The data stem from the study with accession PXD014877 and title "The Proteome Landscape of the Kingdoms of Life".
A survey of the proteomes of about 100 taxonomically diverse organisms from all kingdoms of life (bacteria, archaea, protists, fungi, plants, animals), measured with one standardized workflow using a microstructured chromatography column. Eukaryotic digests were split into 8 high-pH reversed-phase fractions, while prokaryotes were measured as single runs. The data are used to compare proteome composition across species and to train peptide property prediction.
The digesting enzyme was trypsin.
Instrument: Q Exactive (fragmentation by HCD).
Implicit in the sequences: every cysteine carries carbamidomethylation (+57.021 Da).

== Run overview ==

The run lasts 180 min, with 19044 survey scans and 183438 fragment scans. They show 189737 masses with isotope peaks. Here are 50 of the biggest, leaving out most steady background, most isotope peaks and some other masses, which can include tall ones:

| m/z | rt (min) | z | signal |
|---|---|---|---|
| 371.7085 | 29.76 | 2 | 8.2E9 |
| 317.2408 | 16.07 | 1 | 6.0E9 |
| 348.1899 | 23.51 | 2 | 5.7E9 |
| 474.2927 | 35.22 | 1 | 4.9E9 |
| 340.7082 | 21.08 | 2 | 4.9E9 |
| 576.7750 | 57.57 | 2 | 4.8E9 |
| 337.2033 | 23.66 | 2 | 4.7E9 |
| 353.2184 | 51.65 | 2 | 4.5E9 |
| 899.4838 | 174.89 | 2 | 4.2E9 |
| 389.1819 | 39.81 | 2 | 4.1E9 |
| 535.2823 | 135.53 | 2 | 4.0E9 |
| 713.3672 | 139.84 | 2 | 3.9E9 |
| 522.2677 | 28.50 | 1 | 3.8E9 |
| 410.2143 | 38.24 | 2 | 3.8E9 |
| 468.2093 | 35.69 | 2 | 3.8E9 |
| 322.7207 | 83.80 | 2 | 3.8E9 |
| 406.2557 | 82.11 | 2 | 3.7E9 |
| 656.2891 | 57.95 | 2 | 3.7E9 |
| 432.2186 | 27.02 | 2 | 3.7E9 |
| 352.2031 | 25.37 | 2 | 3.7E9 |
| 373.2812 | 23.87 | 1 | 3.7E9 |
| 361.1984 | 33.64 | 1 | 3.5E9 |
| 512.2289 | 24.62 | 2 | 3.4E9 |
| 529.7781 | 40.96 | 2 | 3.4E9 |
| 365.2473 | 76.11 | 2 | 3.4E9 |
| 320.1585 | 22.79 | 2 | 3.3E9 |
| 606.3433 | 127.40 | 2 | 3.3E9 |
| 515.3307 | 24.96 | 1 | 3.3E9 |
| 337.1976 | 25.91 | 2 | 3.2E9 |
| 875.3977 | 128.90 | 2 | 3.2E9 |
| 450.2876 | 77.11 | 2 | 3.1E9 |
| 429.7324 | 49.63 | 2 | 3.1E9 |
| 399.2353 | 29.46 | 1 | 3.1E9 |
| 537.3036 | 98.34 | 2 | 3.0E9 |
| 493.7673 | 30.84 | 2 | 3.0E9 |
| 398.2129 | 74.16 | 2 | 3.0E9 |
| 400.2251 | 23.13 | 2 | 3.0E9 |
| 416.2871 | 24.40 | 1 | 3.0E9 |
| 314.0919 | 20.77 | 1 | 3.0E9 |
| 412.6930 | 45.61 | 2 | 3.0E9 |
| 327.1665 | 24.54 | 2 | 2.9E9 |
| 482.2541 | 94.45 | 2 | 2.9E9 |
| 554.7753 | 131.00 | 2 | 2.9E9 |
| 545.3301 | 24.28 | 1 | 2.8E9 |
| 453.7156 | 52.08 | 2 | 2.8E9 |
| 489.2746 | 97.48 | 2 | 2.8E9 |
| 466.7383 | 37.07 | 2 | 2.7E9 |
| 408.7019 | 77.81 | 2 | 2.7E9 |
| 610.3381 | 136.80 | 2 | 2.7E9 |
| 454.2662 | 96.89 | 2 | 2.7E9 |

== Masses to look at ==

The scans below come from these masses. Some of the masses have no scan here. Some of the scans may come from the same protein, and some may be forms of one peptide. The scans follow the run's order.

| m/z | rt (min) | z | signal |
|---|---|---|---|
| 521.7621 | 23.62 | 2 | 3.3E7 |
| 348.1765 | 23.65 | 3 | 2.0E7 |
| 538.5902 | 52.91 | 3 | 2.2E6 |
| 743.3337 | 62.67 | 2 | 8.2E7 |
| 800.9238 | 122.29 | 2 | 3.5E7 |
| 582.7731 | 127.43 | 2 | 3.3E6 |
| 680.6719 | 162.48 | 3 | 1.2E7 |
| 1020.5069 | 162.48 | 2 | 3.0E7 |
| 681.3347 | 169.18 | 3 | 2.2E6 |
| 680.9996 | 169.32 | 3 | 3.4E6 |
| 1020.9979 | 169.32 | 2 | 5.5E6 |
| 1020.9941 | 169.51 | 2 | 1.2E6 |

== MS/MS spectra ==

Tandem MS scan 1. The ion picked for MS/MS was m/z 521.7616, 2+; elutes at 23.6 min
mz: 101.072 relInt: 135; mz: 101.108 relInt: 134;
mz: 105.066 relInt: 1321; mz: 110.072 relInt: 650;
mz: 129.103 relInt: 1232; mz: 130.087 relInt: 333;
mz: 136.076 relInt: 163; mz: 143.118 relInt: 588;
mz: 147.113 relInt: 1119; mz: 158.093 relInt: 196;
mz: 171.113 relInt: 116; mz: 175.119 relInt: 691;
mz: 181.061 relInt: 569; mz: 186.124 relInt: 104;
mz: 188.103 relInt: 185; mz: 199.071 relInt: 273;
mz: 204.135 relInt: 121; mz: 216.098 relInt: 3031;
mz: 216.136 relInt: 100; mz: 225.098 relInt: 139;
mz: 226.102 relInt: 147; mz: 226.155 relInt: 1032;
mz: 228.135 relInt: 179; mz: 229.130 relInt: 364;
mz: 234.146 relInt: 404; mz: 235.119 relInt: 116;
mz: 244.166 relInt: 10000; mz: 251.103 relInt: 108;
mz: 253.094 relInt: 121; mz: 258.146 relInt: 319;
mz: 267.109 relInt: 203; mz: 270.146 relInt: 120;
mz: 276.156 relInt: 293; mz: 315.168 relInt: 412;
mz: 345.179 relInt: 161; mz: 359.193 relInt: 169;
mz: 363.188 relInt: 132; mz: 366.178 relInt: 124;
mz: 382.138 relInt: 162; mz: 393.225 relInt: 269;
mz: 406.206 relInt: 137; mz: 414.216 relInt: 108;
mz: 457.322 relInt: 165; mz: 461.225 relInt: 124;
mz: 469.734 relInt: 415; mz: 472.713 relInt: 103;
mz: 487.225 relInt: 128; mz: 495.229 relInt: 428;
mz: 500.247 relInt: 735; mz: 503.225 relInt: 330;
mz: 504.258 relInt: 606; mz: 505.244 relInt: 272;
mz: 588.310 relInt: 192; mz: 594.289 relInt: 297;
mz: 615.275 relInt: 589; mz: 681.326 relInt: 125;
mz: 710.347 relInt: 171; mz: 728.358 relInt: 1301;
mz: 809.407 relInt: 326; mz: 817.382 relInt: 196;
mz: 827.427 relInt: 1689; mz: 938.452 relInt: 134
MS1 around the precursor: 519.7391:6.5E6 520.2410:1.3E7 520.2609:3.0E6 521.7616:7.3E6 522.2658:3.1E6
Peak labels: 147.113 y1 +K; 234.146 y2 +S; 363.188 y3 +E; 500.247 y4 +H; 615.275 y5 +D; 728.358 y6 +L; 827.427 y7 +V; 414.216 y7(2+); 216.098 b2 +SQ; 315.168 b3 +V; 129.103 y1-18; 130.087 y1-17; 216.136 y2-18; 345.179 y3-18; 710.347 y6-18; 938.452 y8-17; 469.734 y8-17(2+); 199.071 b2-17; 188.103 a2; 366.178 int(LDH); 382.138 int(DHE); 101.072 imm. Q; 101.108 imm. K; 110.072 imm. H
Assignment: SQVLDHESK
Confidence: 99%

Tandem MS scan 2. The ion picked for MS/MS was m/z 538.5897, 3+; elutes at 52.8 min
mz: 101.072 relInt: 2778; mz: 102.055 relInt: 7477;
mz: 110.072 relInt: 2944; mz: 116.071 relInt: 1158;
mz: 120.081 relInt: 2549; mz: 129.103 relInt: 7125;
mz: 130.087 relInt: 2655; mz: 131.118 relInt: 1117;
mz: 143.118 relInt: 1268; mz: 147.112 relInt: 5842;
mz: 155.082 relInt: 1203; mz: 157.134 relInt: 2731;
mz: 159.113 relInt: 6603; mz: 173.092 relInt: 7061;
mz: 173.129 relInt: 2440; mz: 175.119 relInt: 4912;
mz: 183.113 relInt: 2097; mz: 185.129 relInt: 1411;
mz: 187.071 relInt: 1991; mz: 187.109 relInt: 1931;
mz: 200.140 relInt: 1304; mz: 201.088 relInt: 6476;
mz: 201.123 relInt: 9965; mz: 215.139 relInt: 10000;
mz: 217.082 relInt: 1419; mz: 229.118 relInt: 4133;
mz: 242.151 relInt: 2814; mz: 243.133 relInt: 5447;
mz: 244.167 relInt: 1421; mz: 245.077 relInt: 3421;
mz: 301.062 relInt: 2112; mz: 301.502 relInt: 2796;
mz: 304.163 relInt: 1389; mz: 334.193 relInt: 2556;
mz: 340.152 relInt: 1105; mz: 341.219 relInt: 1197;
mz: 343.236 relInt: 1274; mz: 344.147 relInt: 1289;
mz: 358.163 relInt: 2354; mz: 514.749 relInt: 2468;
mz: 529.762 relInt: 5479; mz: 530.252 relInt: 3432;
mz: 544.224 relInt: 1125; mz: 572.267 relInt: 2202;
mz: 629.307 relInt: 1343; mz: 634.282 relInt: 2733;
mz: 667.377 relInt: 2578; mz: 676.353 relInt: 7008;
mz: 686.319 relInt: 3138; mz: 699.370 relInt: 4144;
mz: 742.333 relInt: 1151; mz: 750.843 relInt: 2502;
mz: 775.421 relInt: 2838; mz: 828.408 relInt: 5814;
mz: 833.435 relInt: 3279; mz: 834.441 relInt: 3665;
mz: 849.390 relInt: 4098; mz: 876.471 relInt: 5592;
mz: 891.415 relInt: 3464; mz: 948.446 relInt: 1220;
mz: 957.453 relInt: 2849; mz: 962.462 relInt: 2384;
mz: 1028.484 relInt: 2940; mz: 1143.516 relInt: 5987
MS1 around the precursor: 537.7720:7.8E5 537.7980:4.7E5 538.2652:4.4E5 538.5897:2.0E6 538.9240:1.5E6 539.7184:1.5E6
Peak labels: 147.112 y1 +K; 699.370 y6; 828.408 y7 +E; 957.453 y8 +E; 1028.484 y9 +A; 514.749 y9(2+); 1143.516 y10 +D; 572.267 y10(2+); 686.319 y12(2+) +DI; 750.843 y13(2+) +E; 243.133 b2 +IE; 358.163 b3 +D; 129.103 y1-18; 130.087 y1-17; 742.333 y13-17(2+); 340.152 b3-18; 215.139 a2; 344.147 int(DID); 102.055 imm. E
Assignment: IEDIDAEESSSYKK
Confidence: 99%

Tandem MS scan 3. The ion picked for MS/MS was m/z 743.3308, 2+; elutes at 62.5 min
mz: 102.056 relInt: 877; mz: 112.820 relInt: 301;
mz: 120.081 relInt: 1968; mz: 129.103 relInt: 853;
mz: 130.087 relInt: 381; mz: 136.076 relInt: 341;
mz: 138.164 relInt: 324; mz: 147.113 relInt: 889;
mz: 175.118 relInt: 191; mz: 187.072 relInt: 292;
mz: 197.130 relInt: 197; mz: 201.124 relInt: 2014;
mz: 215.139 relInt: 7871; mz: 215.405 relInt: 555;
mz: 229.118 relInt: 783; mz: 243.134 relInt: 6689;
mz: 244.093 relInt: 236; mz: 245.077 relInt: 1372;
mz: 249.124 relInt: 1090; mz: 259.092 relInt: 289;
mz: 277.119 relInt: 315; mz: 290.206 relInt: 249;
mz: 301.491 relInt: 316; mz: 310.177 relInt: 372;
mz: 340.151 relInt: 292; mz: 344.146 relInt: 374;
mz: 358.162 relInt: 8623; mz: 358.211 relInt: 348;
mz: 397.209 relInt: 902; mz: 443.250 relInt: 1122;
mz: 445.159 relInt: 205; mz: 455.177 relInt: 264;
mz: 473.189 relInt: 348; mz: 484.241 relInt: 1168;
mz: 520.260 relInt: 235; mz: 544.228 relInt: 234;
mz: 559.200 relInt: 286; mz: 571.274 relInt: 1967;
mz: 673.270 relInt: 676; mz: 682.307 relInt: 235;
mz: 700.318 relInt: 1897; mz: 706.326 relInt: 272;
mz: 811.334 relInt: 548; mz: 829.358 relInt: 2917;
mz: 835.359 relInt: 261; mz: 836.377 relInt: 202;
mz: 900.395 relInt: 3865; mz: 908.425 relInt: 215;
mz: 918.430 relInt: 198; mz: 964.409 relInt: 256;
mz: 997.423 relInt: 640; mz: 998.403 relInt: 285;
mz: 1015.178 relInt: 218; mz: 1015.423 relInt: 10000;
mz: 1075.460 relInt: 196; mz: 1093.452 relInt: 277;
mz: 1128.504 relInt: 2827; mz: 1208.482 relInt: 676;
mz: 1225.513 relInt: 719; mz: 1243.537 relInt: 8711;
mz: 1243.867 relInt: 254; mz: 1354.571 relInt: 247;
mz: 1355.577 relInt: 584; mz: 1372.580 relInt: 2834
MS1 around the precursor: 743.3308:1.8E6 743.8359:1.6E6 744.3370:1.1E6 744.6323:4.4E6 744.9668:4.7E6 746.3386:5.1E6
Relative to scan 2, this peptide measures about 128.10 Da lighter. The peaks in common include that scan's b2, b3 and y1. Moved by the same mass: scan 2's y6 to 571.274 (y5 here), y7 to 700.318 (y6 here), y8 to 829.358 (y7 here), y9 to 900.395 (y8 here), y10 to 1015.423 (y9 here).
Peak labels: 147.113 y1 +K; 310.177 y2 +Y; 397.209 y3 +S; 484.241 y4 +S; 571.274 y5 +S; 700.318 y6 +E; 829.358 y7 +E; 900.395 y8 +A; 1015.423 y9 +D; 1128.504 y10 +I; 1243.537 y11 +D; 1372.580 y12 +E; 243.134 b2 +IE; 358.162 b3 +D; 129.103 y1-18; 130.087 y1-17; 682.307 y6-18; 998.403 y9-17; 1354.571 y12-18; 340.151 b3-18; 215.139 a2; 187.072 int(DA); 201.124 int(DI-28); 229.118 int(DI); 245.077 int(ED); 259.092 int(EE); 344.146 int(DID); 445.159 int(DAEE); 473.189 int(EDID); 102.056 imm. E; 136.076 imm. Y
Assignment: IEDIDAEESSSYK
Confidence: 99%

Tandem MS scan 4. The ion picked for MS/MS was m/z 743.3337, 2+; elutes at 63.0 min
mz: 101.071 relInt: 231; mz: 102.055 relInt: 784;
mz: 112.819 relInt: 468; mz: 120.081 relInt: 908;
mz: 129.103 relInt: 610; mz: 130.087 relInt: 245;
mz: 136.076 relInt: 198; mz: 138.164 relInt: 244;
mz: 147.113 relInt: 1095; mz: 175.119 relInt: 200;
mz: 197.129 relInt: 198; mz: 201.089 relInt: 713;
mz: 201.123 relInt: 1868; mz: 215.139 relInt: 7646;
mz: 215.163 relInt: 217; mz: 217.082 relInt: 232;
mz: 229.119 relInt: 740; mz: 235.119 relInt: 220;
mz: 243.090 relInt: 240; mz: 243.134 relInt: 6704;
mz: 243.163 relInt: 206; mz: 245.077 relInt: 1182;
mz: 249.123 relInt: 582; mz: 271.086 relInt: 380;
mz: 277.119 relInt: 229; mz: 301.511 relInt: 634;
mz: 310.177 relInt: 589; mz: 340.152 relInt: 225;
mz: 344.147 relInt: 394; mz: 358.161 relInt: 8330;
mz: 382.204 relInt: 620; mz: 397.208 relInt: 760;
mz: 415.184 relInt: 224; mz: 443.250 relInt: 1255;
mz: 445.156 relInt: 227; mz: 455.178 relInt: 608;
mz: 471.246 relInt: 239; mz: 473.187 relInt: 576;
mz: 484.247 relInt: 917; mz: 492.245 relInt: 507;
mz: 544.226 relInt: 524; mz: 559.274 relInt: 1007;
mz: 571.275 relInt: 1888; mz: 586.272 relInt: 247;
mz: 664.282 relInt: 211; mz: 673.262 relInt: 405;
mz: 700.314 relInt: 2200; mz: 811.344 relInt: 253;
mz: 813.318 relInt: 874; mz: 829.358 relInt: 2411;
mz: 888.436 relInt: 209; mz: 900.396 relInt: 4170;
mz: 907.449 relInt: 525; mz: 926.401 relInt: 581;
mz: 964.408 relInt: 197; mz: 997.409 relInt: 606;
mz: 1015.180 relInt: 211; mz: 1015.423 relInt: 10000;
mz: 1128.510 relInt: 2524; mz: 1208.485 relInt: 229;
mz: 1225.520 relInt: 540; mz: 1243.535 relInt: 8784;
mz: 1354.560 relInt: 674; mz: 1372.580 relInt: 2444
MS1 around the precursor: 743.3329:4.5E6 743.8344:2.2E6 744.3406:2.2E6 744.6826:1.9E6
The same precursor as scan 3. Shared peaks include scan 3's y5, y6, y7, y8, y9, y10, y11 and y12.
Peak labels: 147.113 y1 +K; 310.177 y2 +Y; 397.208 y3 +S; 484.247 y4 +S; 571.275 y5 +S; 700.314 y6 +E; 829.358 y7 +E; 415.184 y7(2+); 900.396 y8 +A; 1015.423 y9 +D; 1128.510 y10 +I; 1243.535 y11 +D; 1372.580 y12 +E; 243.134 b2 +IE; 358.161 b3 +D; 471.246 b4 +I; 586.272 b5 +D; 129.103 y1-18; 130.087 y1-17; 811.344 y7-18; 997.409 y9-18; 1225.520 y11-18; 1354.560 y12-18; 340.152 b3-18; 215.139 a2; 443.250 a4; 201.089 int(AE); 201.123 int(DI-28); 217.082 int(ES); 229.119 int(DI); 245.077 int(ED); 344.147 int(DID); 445.156 int(DAEE); 473.187 int(EDID); 102.055 imm. E; 136.076 imm. Y
Assignment: IEDIDAEESSSYK
Confidence: 99%

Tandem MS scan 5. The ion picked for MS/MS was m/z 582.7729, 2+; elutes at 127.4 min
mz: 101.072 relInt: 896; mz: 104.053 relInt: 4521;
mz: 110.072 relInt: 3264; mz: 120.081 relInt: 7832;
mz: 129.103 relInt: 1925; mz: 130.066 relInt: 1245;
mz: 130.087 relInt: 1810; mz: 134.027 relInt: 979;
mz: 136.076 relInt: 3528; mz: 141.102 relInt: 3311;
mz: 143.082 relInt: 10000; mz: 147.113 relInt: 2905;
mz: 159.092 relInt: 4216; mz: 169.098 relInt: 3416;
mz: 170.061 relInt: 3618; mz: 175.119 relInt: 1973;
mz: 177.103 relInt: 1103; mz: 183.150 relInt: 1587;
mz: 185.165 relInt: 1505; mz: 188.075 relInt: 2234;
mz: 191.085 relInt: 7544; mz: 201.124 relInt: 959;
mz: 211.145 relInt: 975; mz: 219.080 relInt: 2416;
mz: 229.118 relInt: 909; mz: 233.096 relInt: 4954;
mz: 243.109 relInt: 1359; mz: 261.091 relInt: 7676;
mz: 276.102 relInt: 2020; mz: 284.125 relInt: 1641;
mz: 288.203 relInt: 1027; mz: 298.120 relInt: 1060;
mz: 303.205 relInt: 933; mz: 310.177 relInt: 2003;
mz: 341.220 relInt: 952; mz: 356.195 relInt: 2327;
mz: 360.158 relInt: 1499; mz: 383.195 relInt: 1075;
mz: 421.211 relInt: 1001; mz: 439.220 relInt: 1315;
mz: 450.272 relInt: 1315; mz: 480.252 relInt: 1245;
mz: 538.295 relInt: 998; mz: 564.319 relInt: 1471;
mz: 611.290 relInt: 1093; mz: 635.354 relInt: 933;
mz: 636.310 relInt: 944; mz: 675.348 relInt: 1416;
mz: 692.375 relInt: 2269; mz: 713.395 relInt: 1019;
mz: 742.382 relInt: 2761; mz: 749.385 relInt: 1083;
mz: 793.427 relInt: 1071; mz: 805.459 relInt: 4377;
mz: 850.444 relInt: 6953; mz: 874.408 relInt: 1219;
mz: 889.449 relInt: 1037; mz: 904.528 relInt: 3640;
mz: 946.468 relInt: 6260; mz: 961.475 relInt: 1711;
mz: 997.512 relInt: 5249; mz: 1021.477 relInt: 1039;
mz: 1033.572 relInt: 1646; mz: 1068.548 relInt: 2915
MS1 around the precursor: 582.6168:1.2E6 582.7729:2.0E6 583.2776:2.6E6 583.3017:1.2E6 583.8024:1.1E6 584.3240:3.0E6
Peak labels: 147.113 y1 +K; 310.177 y2 +Y; 439.220 y3 +E; 742.382 y6 +GFV; 889.449 y7 +F; 946.468 y8 +G; 219.080 b2 +SM; 276.102 b3 +G; 129.103 y1-18; 130.087 y1-17; 421.211 y3-18; 191.085 a2; 104.053 imm. M; 120.081 imm. F; 136.076 imm. Y
Assignment: SMGFGFVEYK
Confidence: 99%

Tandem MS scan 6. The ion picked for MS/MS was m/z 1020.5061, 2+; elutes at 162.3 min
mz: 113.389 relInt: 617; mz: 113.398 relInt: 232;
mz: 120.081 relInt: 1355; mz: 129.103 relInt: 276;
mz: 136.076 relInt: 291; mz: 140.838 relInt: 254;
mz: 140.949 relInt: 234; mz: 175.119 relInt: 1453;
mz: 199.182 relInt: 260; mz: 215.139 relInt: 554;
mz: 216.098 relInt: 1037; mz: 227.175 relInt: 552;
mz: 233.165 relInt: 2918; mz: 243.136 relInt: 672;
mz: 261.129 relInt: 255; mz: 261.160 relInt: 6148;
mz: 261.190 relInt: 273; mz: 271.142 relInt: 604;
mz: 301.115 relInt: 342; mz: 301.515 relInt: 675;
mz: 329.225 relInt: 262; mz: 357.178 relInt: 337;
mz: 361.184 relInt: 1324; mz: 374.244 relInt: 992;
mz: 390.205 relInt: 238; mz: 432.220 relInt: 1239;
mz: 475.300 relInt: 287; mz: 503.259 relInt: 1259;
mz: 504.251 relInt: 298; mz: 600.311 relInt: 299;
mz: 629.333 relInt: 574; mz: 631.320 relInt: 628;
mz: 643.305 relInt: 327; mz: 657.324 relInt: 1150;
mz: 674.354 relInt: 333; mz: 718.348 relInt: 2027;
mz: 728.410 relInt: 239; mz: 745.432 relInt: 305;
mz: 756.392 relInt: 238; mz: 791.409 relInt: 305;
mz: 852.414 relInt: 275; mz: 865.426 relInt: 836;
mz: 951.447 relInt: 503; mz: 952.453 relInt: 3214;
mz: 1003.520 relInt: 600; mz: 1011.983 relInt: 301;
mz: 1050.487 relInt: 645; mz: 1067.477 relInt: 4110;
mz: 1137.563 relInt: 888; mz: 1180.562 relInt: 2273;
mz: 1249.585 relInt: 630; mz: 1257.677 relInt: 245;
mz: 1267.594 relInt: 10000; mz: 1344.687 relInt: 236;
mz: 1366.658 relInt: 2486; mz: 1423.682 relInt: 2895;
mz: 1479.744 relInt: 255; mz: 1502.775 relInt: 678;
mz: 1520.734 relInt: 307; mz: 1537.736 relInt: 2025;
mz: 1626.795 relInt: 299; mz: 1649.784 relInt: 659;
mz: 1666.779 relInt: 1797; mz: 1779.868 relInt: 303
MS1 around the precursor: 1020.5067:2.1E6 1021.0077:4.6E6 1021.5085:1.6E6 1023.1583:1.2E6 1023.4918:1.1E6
Peak labels: 175.119 y1 +R; 361.184 y3 +GE; 432.220 y4 +A; 503.259 y5 +A; 631.320 y6 +Q; 718.348 y7 +S; 865.426 y8 +F; 952.453 y9 +S; 1067.477 y10 +D; 1180.562 y11 +L; 1267.594 y12 +S; 1366.658 y13 +V; 1423.682 y14 +G; 1666.779 y16 +EN; 1779.868 y17 +I; 261.160 b2 +FL; 374.244 b3 +I; 674.354 b6 +ENG; 1249.585 y12-18; 600.311 b5-17; 657.324 b6-17; 756.392 b7-17; 1520.734 b14-17; 233.165 a2; 1011.983 parent-17(2+); 199.182 int(LI-28); 215.139 int(IE-28); 216.098 int(SQ); 227.175 int(LI); 243.136 int(IE); 271.142 int(NGV); 301.115 int(ENG); 357.178 int(IEN); 120.081 imm. F
Assignment: FLIENGVSLDSFSQAAGER
Confidence: 99%

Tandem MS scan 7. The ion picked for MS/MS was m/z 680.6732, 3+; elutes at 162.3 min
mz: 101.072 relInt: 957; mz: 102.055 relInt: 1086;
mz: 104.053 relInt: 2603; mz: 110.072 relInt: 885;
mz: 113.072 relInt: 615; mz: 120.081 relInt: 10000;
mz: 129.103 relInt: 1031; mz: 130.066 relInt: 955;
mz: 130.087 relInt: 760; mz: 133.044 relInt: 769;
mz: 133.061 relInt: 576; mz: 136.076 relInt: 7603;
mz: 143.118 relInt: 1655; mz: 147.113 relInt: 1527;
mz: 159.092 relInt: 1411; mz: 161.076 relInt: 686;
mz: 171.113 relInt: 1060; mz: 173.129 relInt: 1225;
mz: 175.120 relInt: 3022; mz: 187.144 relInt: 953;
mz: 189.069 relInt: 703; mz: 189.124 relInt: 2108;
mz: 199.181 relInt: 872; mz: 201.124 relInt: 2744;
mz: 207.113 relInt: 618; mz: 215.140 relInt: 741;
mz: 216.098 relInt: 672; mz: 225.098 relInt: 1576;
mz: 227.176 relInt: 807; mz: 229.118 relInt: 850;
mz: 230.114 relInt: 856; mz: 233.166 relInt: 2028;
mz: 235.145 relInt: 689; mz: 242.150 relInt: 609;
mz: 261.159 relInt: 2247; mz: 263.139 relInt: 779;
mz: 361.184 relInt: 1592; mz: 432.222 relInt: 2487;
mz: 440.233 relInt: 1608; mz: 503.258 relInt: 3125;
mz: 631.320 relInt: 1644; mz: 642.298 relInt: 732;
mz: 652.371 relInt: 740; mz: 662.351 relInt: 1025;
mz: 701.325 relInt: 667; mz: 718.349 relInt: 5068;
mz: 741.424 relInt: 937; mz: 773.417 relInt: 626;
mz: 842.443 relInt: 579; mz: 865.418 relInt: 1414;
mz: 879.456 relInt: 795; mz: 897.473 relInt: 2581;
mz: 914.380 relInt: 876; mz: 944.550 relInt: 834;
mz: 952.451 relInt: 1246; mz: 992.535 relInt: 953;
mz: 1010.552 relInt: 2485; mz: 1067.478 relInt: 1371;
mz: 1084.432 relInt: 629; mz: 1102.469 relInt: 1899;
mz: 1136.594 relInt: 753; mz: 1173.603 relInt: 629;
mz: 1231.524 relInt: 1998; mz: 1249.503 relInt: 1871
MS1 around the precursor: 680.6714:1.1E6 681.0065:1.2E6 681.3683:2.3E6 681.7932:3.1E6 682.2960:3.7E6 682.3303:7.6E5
Same neutral mass as scan 6, at another charge and at about the same time. Recurring here: that scan's y3, y4, y5, y6, y7, y8, y9 and y10.
Peak labels: 175.120 y1 +R; 361.184 y3 +GE; 432.222 y4 +A; 503.258 y5 +A; 631.320 y6 +Q; 718.349 y7 +S; 865.418 y8 +F; 952.451 y9 +S; 1067.478 y10 +D; 261.159 b2 +FL; 773.417 b7; 701.325 y7-17; 842.443 b8-18; 233.166 a2; 101.072 imm. Q; 102.055 imm. E; 120.081 imm. F
Assignment: FLIENGVSLDSFSQAAGER
Confidence: 99%

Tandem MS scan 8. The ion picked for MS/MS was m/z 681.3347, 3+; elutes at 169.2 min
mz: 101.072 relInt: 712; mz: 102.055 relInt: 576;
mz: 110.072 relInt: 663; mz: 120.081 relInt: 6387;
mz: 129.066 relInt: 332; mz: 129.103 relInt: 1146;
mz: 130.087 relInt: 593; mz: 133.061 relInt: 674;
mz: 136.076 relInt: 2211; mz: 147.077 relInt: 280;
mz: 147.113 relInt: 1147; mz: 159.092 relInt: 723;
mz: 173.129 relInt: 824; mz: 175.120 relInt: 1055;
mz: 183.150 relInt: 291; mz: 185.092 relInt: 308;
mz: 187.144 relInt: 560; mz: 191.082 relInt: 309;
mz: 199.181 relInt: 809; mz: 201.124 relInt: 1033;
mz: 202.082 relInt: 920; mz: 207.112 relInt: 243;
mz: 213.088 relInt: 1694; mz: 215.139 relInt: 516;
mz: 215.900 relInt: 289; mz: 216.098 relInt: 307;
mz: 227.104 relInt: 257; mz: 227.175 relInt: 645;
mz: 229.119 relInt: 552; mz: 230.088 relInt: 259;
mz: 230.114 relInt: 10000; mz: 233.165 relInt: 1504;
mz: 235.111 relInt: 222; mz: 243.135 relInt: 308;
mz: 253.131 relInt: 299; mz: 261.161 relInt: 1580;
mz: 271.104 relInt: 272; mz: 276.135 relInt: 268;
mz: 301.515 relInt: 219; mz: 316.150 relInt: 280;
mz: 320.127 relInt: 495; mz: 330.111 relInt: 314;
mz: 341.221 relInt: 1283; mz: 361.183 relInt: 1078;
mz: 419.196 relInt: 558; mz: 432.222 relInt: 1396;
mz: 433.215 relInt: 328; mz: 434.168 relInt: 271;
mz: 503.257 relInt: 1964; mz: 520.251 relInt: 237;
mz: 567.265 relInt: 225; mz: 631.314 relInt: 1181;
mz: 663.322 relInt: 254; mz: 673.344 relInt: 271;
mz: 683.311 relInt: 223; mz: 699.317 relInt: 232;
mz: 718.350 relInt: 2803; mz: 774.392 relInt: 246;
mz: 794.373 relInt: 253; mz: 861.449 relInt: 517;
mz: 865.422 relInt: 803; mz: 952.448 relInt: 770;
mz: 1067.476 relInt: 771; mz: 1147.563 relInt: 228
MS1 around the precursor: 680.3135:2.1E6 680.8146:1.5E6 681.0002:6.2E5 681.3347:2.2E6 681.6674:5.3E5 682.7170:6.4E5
Peak labels: 175.120 y1 +R; 361.183 y3 +GE; 432.222 y4 +A; 503.257 y5 +A; 631.314 y6 +Q; 718.350 y7 +S; 865.422 y8 +F; 433.215 y8(2+); 952.448 y9 +S; 1067.476 y10 +D; 261.161 b2 +FL; 774.392 b7; 861.449 b8 +S; 233.165 a2; 316.150 int(SLD); 101.072 imm. Q; 102.055 imm. E; 120.081 imm. F
Assignment: FLIEN(+0.98)GVSLDSFSQAAGER isolated at M+1
Confidence: 90%

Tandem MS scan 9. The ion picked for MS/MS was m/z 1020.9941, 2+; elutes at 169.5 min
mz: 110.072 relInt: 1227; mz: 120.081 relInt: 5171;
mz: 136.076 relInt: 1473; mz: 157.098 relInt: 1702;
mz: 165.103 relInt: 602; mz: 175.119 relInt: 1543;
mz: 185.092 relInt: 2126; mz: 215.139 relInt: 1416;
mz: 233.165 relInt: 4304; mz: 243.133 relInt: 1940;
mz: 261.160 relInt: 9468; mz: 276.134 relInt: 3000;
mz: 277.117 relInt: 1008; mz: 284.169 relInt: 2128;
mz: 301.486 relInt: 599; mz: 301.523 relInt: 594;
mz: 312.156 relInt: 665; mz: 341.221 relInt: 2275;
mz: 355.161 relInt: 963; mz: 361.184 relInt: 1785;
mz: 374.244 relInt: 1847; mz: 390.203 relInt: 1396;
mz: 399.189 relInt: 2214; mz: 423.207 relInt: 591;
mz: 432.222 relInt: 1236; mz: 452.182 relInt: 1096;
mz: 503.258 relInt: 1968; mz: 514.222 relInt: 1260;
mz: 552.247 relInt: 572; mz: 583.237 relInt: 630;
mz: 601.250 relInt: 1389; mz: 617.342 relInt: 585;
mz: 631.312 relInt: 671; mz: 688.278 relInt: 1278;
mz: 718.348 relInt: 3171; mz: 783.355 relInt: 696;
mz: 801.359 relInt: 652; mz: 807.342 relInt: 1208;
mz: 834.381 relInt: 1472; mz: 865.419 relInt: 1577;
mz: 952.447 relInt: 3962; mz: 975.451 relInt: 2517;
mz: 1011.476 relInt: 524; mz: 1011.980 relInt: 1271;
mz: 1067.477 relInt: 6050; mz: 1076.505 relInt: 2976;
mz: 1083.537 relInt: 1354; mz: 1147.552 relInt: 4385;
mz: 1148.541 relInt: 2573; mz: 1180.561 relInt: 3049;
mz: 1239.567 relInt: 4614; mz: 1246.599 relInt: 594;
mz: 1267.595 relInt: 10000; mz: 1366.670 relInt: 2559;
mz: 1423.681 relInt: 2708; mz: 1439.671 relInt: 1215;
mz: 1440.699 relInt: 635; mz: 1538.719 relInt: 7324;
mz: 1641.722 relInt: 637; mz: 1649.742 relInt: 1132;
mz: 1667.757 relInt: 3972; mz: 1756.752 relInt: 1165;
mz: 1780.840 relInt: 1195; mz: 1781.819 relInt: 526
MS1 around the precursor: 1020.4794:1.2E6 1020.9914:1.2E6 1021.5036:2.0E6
Compared with scan 7, the neutral mass is about 0.98 Da heavier. Recurring here: that scan's y3, y4, y5, y6, y7, y8, y9 and y10.
Peak labels: 175.119 y1 +R; 361.184 y3 +GE; 432.222 y4 +A; 503.258 y5 +A; 631.312 y6 +Q; 718.348 y7 +S; 865.419 y8 +F; 952.447 y9 +S; 1067.477 y10 +D; 1180.561 y11 +L; 1267.595 y12 +S; 1366.670 y13 +V; 1423.681 y14 +G; 1667.757 y16 +EN(+0.98); 834.381 y16(2+); 1780.840 y17 +I; 261.160 b2 +FL; 374.244 b3 +I; 1649.742 y16-18; 233.165 a2; 157.098 int(GV); 215.139 int(IE-28); 243.133 int(IE); 120.081 imm. F
Assignment: FLIEN(+0.98)GVSLDSFSQAAGER
Confidence: 99%

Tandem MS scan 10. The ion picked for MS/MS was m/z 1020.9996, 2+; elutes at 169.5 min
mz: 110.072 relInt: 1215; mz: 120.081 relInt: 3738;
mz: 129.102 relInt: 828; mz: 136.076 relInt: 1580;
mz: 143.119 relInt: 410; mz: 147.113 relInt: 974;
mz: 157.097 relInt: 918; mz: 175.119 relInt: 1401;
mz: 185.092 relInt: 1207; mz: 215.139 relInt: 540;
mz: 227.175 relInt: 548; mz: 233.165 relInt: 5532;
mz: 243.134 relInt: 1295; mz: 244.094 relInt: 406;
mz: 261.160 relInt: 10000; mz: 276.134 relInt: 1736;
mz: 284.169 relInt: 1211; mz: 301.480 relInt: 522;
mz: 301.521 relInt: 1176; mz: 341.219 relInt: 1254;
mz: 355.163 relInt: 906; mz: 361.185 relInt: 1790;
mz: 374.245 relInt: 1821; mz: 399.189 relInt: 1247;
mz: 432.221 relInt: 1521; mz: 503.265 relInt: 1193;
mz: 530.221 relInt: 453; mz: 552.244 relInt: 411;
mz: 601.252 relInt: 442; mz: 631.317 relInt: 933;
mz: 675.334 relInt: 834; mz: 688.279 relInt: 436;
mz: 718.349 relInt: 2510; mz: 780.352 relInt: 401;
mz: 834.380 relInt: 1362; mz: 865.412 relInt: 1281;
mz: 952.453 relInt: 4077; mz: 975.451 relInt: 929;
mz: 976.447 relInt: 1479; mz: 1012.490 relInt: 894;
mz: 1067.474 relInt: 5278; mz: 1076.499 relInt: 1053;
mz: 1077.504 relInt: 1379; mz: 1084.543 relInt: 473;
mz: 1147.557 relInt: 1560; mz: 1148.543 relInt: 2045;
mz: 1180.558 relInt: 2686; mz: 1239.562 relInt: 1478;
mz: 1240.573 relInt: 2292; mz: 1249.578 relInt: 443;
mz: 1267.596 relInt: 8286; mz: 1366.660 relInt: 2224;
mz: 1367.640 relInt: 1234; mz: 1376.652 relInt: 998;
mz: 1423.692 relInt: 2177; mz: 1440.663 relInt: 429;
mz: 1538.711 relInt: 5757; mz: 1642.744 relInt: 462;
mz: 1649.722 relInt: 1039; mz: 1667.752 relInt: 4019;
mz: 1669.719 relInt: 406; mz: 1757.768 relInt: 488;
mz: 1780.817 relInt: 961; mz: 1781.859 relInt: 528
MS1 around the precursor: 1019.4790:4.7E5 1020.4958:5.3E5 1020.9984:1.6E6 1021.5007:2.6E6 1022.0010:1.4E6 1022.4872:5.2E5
The same precursor as scan 9 and at about the same time. The peaks in common include scan 9's y10, y11, y12, y13, y14, y16, y16(2+) and y17.
Peak labels: 175.119 y1 +R; 361.185 y3 +GE; 432.221 y4 +A; 503.265 y5 +A; 631.317 y6 +Q; 718.349 y7 +S; 865.412 y8 +F; 952.453 y9 +S; 1067.474 y10 +D; 1180.558 y11 +L; 1267.596 y12 +S; 1366.660 y13 +V; 1423.692 y14 +G; 1667.752 y16 +EN(+0.98); 834.380 y16(2+); 1780.817 y17 +I; 261.160 b2 +FL; 374.245 b3 +I; 675.334 b6 +EN(+0.98)G; 1249.578 y12-18; 1649.722 y16-18; 233.165 a2; 1012.490 parent-17(2+); 129.102 int(GV-28); 157.097 int(GV); 215.139 int(IE-28); 227.175 int(LI); 243.134 int(IE); 120.081 imm. F
Assignment: FLIEN(+0.98)GVSLDSFSQAAGER
Confidence: 99%

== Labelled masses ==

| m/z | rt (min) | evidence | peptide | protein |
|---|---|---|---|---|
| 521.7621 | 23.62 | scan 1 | SQVLDHESK | RBM19 |
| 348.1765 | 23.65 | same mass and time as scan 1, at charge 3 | SQVLDHESK | RBM19 |
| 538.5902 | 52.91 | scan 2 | IEDIDAEESSSYKK | RBM19 |
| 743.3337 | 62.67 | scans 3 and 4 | IEDIDAEESSSYK | RBM19 |
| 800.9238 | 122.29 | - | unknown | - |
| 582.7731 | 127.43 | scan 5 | SMGFGFVEYK | RBM19 |
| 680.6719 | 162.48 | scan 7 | FLIENGVSLDSFSQAAGER | RBM19 |
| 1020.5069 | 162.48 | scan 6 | FLIENGVSLDSFSQAAGER | RBM19 |
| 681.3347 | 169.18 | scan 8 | FLIEN(+0.98)GVSLDSFSQAAGER isolated at M+1 | RBM19 |
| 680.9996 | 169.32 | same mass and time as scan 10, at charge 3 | FLIEN(+0.98)GVSLDSFSQAAGER | RBM19 |
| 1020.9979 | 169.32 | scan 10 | FLIEN(+0.98)GVSLDSFSQAAGER | RBM19 |
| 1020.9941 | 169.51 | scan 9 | FLIEN(+0.98)GVSLDSFSQAAGER | RBM19 |

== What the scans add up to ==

- Scans 1, 2, 3, 4, 5, 6, 7, 8, 9 and 10: 5 peptides of Probable RNA-binding protein 19 (RBM19, A0A8V0X7Q9). These scans cover residues 496-509, 548-556, 577-595 and 771-780 of its 956 residues.